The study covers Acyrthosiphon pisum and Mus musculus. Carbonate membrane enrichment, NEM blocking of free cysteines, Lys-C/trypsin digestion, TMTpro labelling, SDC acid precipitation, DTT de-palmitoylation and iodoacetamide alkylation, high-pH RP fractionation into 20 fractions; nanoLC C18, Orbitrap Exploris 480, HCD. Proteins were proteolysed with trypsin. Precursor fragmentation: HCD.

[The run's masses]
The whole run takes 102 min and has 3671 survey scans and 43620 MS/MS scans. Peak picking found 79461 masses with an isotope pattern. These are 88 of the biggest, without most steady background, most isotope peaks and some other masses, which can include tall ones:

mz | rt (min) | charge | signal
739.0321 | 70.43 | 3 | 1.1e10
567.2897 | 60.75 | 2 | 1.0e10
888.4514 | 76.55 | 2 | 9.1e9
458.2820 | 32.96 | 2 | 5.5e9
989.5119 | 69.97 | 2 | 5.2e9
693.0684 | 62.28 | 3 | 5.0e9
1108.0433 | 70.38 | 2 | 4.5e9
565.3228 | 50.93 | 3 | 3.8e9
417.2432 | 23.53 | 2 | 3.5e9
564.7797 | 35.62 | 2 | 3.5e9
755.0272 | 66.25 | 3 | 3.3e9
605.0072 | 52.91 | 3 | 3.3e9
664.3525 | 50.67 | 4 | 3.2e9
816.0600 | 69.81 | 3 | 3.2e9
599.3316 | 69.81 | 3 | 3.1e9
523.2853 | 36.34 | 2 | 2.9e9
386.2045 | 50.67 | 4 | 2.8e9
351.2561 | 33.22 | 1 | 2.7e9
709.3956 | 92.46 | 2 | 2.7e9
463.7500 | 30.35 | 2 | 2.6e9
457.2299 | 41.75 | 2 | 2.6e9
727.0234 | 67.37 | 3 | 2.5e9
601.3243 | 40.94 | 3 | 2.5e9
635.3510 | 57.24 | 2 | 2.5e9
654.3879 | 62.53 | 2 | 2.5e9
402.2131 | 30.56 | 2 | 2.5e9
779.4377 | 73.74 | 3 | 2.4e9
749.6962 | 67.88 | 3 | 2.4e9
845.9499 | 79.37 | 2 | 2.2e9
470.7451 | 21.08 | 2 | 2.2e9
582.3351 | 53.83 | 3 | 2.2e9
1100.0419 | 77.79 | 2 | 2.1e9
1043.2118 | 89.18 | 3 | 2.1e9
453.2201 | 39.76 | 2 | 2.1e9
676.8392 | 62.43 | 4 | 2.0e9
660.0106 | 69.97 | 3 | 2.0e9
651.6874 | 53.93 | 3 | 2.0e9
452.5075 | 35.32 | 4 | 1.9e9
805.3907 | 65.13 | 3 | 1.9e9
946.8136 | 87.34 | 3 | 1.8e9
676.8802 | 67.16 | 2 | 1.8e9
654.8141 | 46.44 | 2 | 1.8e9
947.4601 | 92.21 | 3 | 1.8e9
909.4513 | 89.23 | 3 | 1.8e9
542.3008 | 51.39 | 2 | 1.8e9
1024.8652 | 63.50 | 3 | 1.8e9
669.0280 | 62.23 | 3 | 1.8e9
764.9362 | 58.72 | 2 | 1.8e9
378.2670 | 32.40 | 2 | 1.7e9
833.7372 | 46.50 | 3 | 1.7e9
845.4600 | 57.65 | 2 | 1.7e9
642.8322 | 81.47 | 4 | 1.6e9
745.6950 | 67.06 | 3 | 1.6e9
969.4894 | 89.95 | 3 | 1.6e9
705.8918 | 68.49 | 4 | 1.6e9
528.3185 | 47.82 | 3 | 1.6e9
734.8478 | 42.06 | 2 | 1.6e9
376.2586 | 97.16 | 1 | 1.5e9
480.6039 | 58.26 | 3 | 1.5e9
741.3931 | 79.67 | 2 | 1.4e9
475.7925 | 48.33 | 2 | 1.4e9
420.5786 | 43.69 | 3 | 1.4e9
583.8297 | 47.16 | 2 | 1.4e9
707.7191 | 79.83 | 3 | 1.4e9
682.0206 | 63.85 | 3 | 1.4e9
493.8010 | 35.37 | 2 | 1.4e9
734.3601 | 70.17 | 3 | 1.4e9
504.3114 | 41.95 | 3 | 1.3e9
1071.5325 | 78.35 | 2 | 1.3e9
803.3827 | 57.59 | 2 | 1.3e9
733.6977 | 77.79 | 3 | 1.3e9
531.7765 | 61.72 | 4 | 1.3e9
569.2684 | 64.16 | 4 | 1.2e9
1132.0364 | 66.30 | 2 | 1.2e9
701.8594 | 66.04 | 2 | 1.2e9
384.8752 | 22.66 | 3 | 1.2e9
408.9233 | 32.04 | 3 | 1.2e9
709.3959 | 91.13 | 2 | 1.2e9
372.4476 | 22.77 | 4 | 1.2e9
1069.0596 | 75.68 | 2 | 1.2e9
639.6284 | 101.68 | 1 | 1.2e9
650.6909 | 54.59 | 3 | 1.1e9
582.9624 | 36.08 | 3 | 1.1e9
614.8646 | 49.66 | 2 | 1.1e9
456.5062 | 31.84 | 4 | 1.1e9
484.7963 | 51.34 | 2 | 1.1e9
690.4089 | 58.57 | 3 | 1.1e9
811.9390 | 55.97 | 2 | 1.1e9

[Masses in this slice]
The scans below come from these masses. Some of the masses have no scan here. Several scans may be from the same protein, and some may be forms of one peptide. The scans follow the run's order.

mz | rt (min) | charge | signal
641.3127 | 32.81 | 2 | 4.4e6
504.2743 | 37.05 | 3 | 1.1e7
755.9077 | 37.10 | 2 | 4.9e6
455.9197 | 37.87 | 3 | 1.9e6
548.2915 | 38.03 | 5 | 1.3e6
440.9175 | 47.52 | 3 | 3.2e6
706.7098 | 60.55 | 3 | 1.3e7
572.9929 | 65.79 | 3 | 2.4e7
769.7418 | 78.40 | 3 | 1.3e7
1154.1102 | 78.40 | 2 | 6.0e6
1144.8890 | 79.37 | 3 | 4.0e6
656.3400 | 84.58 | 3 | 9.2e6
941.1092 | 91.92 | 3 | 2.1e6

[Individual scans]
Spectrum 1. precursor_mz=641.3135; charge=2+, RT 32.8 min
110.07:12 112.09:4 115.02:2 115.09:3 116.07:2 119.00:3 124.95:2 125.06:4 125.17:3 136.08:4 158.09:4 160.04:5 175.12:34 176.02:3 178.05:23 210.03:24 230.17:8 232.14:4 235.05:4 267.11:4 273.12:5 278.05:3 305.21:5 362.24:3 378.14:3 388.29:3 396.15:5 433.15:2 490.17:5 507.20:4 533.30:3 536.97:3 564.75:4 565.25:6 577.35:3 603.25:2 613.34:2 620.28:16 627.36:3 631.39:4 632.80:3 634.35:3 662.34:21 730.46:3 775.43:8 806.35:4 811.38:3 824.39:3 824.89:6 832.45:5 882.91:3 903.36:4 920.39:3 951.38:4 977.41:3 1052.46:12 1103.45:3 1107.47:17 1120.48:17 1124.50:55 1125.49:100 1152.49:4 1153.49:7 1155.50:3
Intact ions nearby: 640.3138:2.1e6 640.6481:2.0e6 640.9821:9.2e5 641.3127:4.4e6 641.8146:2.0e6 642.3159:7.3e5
Annotated peaks: 175.12 -> y1 +R; 507.20 -> y4 +GC[Carbamidomethyl]D; 620.28 -> y5 +I; 806.35 -> y7 +GE; 920.39 -> y8 +N; 362.24 -> b1 +[TMTpro]-G; 533.30 -> b3 +NG; 662.34 -> b4 +E; 775.43 -> b5 +I; 832.45 -> b6 +G; 158.09 -> y1-NH3; 273.12 -> y2-NH3; 433.15 -> y3-NH3; 490.17 -> y4-NH3; 603.25 -> y5-NH3; 903.36 -> y8-NH3; 634.35 -> a4; 632.80 -> precursor-NH3 2+; 112.09 -> imm(R-NH3); 305.21 -> cleaved tag
Possible identities:
  [TMTpro]-GNGEIGC[Carbamidomethyl]DR (prob. 99%)

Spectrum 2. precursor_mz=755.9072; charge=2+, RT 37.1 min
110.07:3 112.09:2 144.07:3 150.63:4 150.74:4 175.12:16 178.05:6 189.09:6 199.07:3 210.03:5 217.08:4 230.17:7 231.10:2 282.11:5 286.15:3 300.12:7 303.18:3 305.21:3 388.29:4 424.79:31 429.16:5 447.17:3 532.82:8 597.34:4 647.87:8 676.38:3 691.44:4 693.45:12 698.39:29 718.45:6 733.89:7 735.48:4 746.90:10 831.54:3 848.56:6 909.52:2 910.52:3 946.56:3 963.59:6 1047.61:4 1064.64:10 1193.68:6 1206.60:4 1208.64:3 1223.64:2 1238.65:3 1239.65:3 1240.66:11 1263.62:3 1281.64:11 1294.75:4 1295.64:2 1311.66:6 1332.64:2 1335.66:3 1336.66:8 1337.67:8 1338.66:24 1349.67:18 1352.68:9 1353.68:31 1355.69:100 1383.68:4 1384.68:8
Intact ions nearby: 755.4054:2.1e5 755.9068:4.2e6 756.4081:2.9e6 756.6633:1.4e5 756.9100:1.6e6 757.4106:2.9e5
Annotated peaks: 175.12 -> y1 +R; 303.18 -> y2 +Q; 735.48 -> y3 +K[TMTpro]; 848.56 -> y4 +L; 963.59 -> y5 +D; 1064.64 -> y6 +T; 532.82 -> y6 2+; 1193.68 -> y7 +E; 597.34 -> y7 2+; 647.87 -> y8 2+ +T; 698.39 -> y9 2+ +T; 217.08 -> b2 +DT; 447.17 -> b4 +TE; 1208.64 -> b8; 286.15 -> y2-NH3; 718.45 -> y3-NH3; 831.54 -> y4-NH3; 946.56 -> y5-NH3; 1047.61 -> y6-NH3; 199.07 -> b2-H2O; 300.12 -> b3-H2O; 429.16 -> b4-H2O; 189.09 -> a2; 746.90 -> precursor-H2O 2+; 112.09 -> imm(R-NH3); 305.21 -> cleaved tag
Possible identities:
  DTTETDLK[TMTpro]QR (prob. 99%)

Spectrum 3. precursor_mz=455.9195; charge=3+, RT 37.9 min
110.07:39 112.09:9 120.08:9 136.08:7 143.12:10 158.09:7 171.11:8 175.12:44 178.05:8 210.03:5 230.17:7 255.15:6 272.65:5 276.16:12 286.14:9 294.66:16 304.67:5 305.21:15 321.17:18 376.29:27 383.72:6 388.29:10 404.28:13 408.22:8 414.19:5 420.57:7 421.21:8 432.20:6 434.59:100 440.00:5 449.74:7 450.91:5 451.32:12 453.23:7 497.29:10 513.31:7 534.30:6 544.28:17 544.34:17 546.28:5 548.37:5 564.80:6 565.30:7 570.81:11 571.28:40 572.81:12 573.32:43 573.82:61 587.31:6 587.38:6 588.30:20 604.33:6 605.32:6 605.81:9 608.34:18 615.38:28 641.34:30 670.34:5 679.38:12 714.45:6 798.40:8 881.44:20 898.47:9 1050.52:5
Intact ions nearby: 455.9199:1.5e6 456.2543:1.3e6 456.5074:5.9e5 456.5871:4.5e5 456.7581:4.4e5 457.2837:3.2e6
Annotated peaks: 175.12 -> y1 +R; 588.30 -> y4 +PC[Carbamidomethyl]R; 294.66 -> y4 2+; 408.22 -> y7 2+ +GAV; 404.28 -> b1 +[TMTpro]-V; 608.34 -> b3 +M[Oxidation]G; 679.38 -> b4 +A; 158.09 -> y1-NH3; 571.28 -> y4-NH3; 286.14 -> y4-NH3 2+; 670.34 -> y5-NH3; 798.40 -> y7-NH3; 898.47 -> y8-CH4SO; 544.34 -> b3-CH4SO; 615.38 -> b4-CH4SO; 714.45 -> b5-CH4SO; 587.31 -> b8-H2O 2+; 376.29 -> a1; 434.59 -> precursor-CH4SO 3+; 414.19 -> int PC[Carbamidomethyl]R; 112.09 -> imm(R-NH3); 305.21 -> cleaved tag
Possible identities:
  [TMTpro]-VM[Oxidation]GAVPC[Carbamidomethyl]RR (prob. 99%)

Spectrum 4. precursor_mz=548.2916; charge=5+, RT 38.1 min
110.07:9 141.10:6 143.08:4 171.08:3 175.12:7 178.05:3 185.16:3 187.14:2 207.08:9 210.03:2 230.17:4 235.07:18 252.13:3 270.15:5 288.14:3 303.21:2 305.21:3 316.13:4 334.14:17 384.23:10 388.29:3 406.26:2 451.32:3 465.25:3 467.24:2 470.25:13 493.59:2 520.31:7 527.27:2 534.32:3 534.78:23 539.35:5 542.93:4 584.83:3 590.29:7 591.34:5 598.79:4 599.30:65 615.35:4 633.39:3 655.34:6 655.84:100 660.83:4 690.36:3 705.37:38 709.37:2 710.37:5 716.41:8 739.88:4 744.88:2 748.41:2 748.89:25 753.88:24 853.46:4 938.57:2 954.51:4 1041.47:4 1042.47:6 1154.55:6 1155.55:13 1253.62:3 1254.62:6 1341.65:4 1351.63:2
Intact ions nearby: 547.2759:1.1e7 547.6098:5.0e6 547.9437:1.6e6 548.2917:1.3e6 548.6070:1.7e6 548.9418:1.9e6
Annotated peaks: 175.12 -> y1 +R; 615.35 -> y5; 716.41 -> y6 +T; 853.46 -> y7 +H; 954.51 -> y8 +T; 584.83 -> y10 2+ +TL; 467.24 -> y20 5+; 406.26 -> b1 +[TMTpro]-T; 520.31 -> b2 +N; 591.34 -> b3 +A; 705.37 -> y12-H2O 2+; 252.13 -> int ATP-H2O; 270.15 -> int ATP; 110.07 -> imm(H); 305.21 -> cleaved tag
Possible identities:
  [TMTpro]-TNATPRHNNC[Carbamidomethyl]VTLTHTNQVVR (prob. 99%)

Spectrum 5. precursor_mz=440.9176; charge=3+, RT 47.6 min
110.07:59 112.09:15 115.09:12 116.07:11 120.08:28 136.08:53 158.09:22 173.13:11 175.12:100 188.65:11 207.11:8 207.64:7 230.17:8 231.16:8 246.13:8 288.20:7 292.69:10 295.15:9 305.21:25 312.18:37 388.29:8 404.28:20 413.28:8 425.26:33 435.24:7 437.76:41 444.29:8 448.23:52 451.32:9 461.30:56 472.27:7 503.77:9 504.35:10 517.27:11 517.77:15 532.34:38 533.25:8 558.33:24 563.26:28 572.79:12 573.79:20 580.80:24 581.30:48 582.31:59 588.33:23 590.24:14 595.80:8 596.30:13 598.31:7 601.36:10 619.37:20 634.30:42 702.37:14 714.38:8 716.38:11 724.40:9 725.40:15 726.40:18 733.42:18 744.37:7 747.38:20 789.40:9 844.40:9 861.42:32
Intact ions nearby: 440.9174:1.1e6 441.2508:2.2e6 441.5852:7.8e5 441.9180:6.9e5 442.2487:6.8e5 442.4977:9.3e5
Annotated peaks: 175.12 -> y1 +R; 312.18 -> y2 +H; 425.26 -> y3 +L; 588.33 -> y4 +Y; 702.37 -> y5 +N; 789.40 -> y6 +S; 404.28 -> b1 +[TMTpro]-V; 461.30 -> b2 +G; 532.34 -> b3 +A; 619.37 -> b4 +S; 733.42 -> b5 +N; 158.09 -> y1-NH3; 295.15 -> y2-NH3; 601.36 -> b4-H2O; 504.35 -> a3; 435.24 -> precursor-NH3 3+; 110.07 -> imm(H); 112.09 -> imm(R-NH3); 136.08 -> imm(Y); 305.21 -> cleaved tag
Possible identities:
  [TMTpro]-VGASNYLHR (prob. 99%)
Probably mixed in: [TMTpro]-RNLADC[Carbamidomethyl]LR (3+, m/z 441.25): 288.20 -> y2; 448.23 -> y3; 563.26 -> y4; 634.30 -> y5; 747.38 -> y6; 861.42 -> y7

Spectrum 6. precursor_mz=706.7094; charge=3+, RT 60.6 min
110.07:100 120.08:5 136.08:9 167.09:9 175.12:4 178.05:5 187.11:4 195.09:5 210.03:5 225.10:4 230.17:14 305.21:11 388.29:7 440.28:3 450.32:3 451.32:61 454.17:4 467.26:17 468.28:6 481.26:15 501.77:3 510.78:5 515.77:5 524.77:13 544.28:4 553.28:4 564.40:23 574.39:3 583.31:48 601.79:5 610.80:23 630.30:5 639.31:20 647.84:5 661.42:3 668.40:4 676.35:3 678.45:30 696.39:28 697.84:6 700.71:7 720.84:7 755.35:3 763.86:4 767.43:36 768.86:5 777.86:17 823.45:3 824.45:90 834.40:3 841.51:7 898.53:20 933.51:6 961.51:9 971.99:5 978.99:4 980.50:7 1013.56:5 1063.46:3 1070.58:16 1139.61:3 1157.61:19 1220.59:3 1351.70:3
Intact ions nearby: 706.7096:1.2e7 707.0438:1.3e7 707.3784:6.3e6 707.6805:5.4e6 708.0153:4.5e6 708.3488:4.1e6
Annotated peaks: 451.32 -> y1 +K[TMTpro]; 564.40 -> y2 +I; 678.45 -> y3 +N; 841.51 -> y4 +Y; 898.53 -> y5 +G; 1013.56 -> y6 +D; 1070.58 -> y7 +G; 1157.61 -> y8 +S; 647.84 -> y9 2+ +H; 1351.70 -> y10 +G; 676.35 -> y10 2+; 468.28 -> b1 +[TMTpro]-Y; 583.31 -> b2 +D; 696.39 -> b3 +I; 767.43 -> b4 +A; 824.45 -> b5 +G; 961.51 -> b6 +H; 481.26 -> b6 2+; 524.77 -> b7 2+ +S; 553.28 -> b8 2+ +G; 1220.59 -> b9 +D; 610.80 -> b9 2+; 639.31 -> b10 2+ +G; 720.84 -> b11 2+ +Y; 777.86 -> b12 2+ +N; 834.40 -> b13 2+ +I; 661.42 -> y3-NH3; 1139.61 -> y8-H2O; 515.77 -> b7-H2O 2+; 544.28 -> b8-H2O 2+; 601.79 -> b9-H2O 2+; 630.30 -> b10-H2O 2+; 768.86 -> b12-H2O 2+; 440.28 -> a1; 668.40 -> a3; 933.51 -> a6; 700.71 -> precursor-H2O 3+; 167.09 -> int GH-CO; 195.09 -> int GH; 225.10 -> int HS; 110.07 -> imm(H); 136.08 -> imm(Y); 305.21 -> cleaved tag
Possible identities:
  [TMTpro]-YDIAGHSGDGYNIK[TMTpro] (prob. 99%)

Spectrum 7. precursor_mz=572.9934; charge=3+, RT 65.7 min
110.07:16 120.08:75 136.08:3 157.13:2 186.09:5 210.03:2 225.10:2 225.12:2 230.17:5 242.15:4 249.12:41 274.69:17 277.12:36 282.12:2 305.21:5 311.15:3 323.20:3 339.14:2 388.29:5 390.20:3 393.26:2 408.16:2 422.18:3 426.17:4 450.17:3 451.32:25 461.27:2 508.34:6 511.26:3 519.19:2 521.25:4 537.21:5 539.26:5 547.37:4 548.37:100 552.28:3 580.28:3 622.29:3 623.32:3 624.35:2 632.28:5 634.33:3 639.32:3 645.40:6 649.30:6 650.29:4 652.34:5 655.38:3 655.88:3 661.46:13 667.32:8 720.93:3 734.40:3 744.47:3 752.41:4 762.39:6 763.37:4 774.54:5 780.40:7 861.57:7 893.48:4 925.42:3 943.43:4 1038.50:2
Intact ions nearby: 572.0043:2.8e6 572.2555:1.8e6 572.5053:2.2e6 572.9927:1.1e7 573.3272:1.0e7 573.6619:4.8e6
Annotated peaks: 451.32 -> y1 +K[TMTpro]; 548.37 -> y2 +P; 274.69 -> y2 2+; 661.46 -> y3 +L; 774.54 -> y4 +L; 861.57 -> y5 +S; 720.93 -> y11 2+; 277.12 -> b2 +FE; 390.20 -> b3 +L; 943.43 -> b9; 655.38 -> y10-H2O 2+; 655.88 -> y10-NH3 2+; 925.42 -> b9-H2O; 1038.50 -> b10-H2O; 249.12 -> a2; 225.10 -> int HS; 242.15 -> int LQ; 282.12 -> int SGH; 339.14 -> int GSGH; 110.07 -> imm(H); 120.08 -> imm(F); 305.21 -> cleaved tag
Possible identities:
  FELQGSGHSLLPK[TMTpro] (prob. 99%)

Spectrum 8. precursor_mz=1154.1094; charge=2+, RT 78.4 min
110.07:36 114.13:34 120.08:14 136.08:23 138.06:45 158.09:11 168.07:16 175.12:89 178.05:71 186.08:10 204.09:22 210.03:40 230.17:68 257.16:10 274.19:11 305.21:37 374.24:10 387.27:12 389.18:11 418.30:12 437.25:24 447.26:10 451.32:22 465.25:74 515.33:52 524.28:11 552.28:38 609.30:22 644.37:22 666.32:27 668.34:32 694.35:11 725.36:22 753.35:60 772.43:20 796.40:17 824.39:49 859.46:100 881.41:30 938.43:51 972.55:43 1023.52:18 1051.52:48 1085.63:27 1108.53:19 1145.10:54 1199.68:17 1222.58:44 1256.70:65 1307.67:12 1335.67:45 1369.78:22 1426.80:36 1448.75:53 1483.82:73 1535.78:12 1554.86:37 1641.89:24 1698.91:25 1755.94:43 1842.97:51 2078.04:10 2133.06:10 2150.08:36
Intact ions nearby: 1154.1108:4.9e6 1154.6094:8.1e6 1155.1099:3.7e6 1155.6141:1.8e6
Annotated peaks: 175.12 -> y1 +R; 274.19 -> y2 +V; 387.27 -> y3 +L; 515.33 -> y4 +Q; 644.37 -> y5 +E; 772.43 -> y6 +Q; 859.46 -> y7 +S; 972.55 -> y8 +I; 1085.63 -> y9 +L; 1199.68 -> y10 +N; 1256.70 -> y11 +G; 1369.78 -> y12 +L; 1426.80 -> y13 +G; 1483.82 -> y14 +G; 1554.86 -> y15 +A; 1641.89 -> y16 +S; 1698.91 -> y17 +G; 1755.94 -> y18 +G; 1842.97 -> y19 +S; 465.25 -> b1 +[TMTpro]-C[Carbamidomethyl]; 552.28 -> b2 +S; 609.30 -> b3 +G; 666.32 -> b4 +G; 753.35 -> b5 +S; 824.39 -> b6 +A; 881.41 -> b7 +G; 938.43 -> b8 +G; 1051.52 -> b9 +L; 1108.53 -> b10 +G; 1222.58 -> b11 +N; 1335.67 -> b12 +L; 1448.75 -> b13 +I; 1535.78 -> b14 +S; 158.09 -> y1-NH3; 257.16 -> y2-NH3; 437.25 -> a1; 524.28 -> a2; 725.36 -> a5; 796.40 -> a6; 1023.52 -> a9; 1307.67 -> a12; 1145.10 -> precursor-H2O 2+; 305.21 -> cleaved tag
Possible identities:
  [TMTpro]-C[Carbamidomethyl]SGGSAGGLGNLISQEQLVR (prob. 99%)

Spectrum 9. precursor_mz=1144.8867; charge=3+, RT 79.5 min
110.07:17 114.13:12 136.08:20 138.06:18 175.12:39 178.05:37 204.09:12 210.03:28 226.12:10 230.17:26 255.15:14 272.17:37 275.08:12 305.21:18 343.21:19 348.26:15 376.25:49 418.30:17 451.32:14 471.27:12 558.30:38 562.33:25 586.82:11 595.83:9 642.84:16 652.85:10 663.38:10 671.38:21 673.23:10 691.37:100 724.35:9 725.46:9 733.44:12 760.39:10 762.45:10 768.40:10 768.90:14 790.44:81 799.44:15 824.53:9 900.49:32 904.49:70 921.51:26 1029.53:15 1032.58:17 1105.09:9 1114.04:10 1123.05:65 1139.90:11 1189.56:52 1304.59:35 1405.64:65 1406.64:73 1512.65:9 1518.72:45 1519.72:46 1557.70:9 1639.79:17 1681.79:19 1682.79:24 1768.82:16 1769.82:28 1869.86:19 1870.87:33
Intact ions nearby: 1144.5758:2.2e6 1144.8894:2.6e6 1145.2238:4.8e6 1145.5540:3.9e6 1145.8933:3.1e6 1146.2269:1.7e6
Annotated peaks: 175.12 -> y1 +R; 272.17 -> y2 +P; 343.21 -> y3 +A; 471.27 -> y4 +Q; 558.30 -> y5 +S; 671.38 -> y6 +L; 799.44 -> y7 +Q; 900.49 -> y8 +T; 1029.53 -> y9 +E; 1189.56 -> y10 +C[Carbamidomethyl]; 1304.59 -> y11 +D; 1405.64 -> y12 +T; 1518.72 -> y13 +L; 1681.79 -> y14 +Y; 1768.82 -> y15 +S; 1869.86 -> y16 +T; 1032.58 -> b6; 595.83 -> b8 2+ +GT; 652.85 -> b9 2+ +N; 255.15 -> y2-NH3; 586.82 -> b8-H2O 2+; 724.35 -> b10-NH3 2+; 1114.04 -> b17-NH3 2+; 136.08 -> imm(Y); 305.21 -> cleaved tag; 1406.64 -> y12 isotope; 1519.72 -> y13 isotope; 1682.79 -> y14 isotope; 1769.82 -> y15 isotope; 1870.87 -> y16 isotope
Possible identities:
  AWEVNK[TMTpro]GTNC[Carbamidomethyl]VTSYLTDC[Carbamidomethyl]ETQLSQAPR (prob. 99%)

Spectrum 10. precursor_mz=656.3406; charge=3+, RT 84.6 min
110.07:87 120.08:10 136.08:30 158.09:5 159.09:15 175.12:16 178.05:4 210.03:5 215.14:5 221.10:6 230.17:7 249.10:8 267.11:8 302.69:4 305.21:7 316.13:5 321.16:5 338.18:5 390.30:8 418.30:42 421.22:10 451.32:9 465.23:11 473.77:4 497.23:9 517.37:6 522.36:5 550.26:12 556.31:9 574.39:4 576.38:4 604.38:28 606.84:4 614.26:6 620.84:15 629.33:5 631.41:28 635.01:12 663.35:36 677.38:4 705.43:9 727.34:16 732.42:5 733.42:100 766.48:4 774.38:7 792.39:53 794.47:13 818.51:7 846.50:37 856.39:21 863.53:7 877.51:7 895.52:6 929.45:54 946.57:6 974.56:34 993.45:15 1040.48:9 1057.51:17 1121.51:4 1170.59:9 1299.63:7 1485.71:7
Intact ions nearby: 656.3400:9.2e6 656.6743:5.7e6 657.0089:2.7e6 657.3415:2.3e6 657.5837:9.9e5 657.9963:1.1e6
Annotated peaks: 175.12 -> y1 +R; 338.18 -> y2 +Y; 614.26 -> y4 +EM[Oxidation]; 727.34 -> y5 +I; 856.39 -> y6 +E; 993.45 -> y7 +H; 497.23 -> y7 2+; 1121.51 -> y8 +Q; 418.30 -> b1 +[TMTpro]-L; 604.38 -> b2 +W; 733.42 -> b3 +E; 846.50 -> b4 +L; 974.56 -> b5 +Q; 556.31 -> b6 2+ +H; 620.84 -> b7 2+ +E; 677.38 -> b8 2+ +I; 158.09 -> y1-NH3; 321.16 -> y2-NH3; 421.22 -> y3-CH4SO; 550.26 -> y4-CH4SO; 663.35 -> y5-CH4SO; 792.39 -> y6-CH4SO; 929.45 -> y7-CH4SO; 465.23 -> y7-CH4SO 2+; 1057.51 -> y8-CH4SO; 1170.59 -> y9-CH4SO; 1299.63 -> y10-CH4SO; 1485.71 -> y11-CH4SO; 390.30 -> a1; 576.38 -> a2; 705.43 -> a3; 818.51 -> a4; 946.57 -> a5; 635.01 -> precursor-CH4SO 3+; 249.10 -> int HE-H2O; 267.11 -> int HE; 316.13 -> int WE; 110.07 -> imm(H); 136.08 -> imm(Y); 159.09 -> imm(W); 305.21 -> cleaved tag
Possible identities:
  [TMTpro]-LWELQHEIEM[Oxidation]YR (prob. 99%)

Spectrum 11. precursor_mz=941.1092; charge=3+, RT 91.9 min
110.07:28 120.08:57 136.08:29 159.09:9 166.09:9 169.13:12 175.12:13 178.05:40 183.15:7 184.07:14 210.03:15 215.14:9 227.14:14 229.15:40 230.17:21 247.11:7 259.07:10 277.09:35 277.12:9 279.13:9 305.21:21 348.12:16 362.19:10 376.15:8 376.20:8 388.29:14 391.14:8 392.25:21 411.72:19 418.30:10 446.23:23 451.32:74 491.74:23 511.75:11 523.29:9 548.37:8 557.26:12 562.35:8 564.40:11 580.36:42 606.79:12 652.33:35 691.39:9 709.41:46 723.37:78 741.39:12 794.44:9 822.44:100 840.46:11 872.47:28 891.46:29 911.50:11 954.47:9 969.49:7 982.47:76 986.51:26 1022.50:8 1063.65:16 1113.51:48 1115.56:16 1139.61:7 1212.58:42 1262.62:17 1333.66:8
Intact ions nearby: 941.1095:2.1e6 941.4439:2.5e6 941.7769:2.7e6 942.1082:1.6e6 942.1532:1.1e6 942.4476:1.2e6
Annotated peaks: 451.32 -> y1 +K[TMTpro]; 580.36 -> y2 +E; 709.41 -> y3 +E; 872.47 -> y4 +Y; 986.51 -> y5 +N; 1115.56 -> y6 +E; 1262.62 -> y7 +F; 1333.66 -> y8 +A; 392.25 -> b1 +[TMTpro]-S; 523.29 -> b2 +M; 652.33 -> b3 +E; 723.37 -> b4 +A; 822.44 -> b5 +V; 982.47 -> b6 +C[Carbamidomethyl]; 1113.51 -> b7 +M; 1212.58 -> b8 +V; 562.35 -> y2-H2O; 691.39 -> y3-H2O; 969.49 -> y5-NH3; 794.44 -> a5; 954.47 -> a6; 247.11 -> int VM[Oxidation]; 259.07 -> int M[Oxidation]E-H2O; 277.09 -> int M[Oxidation]E; 277.12 -> int FE; 348.12 -> int M[Oxidation]EA; 376.15 -> int VM[Oxidation]E; 391.14 -> int VC[Carbamidomethyl]M; 120.08 -> imm(F); 136.08 -> imm(Y); 305.21 -> cleaved tag
Possible identities:
  [TMTpro]-SMEAVC[Carbamidomethyl]MVM[Oxidation]EAFENYEEK[TMTpro] (prob. 99%)

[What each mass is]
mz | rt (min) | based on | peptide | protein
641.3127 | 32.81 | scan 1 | [TMTpro]-GNGEIGC[Carbamidomethyl]DR | Fbxo22
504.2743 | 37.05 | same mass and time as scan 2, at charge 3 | DTTETDLK[TMTpro]QR | Vwa8
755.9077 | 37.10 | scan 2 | DTTETDLK[TMTpro]QR | Vwa8
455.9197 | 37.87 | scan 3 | [TMTpro]-VM[Oxidation]GAVPC[Carbamidomethyl]RR | Cmip
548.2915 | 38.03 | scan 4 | [TMTpro]-TNATPRHNNC[Carbamidomethyl]VTLTHTNQVVR | Vwa8
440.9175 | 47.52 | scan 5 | [TMTpro]-VGASNYLHR | Fbxo22
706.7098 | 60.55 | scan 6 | [TMTpro]-YDIAGHSGDGYNIK[TMTpro] | Vwa8
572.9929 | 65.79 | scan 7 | FELQGSGHSLLPK[TMTpro] | Vwa8
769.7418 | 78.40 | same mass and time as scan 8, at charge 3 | [TMTpro]-C[Carbamidomethyl]SGGSAGGLGNLISQEQLVR | Gpam
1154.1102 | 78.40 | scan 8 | [TMTpro]-C[Carbamidomethyl]SGGSAGGLGNLISQEQLVR | Gpam
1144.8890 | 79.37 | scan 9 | AWEVNK[TMTpro]GTNC[Carbamidomethyl]VTSYLTDC[Carbamidomethyl]ETQLSQAPR | Faah
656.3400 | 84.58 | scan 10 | [TMTpro]-LWELQHEIEM[Oxidation]YR | Faah
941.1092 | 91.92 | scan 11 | [TMTpro]-SMEAVC[Carbamidomethyl]MVM[Oxidation]EAFENYEEK[TMTpro] | Vwa8

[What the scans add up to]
- Scans 1 and 5: 2 peptides of F-box only protein 22 (Fbxo22, Q78JE5). These scans cover residues 229-237 and 358-366 of its 402 residues.
- Scans 2, 4, 6, 7 and 11: 5 peptides of von Willebrand factor A domain-containing protein 8 (Vwa8, Q8CC88). These scans cover residues 138-147, 361-373, 1406-1426, 1738-1755 and 1758-1771 of its 1905 residues.
- Scans 9 and 10: 2 peptides of Fatty-acid amide hydrolase 1 (Faah, O08914). These scans cover residues 104-130 and 444-455 of its 579 residues.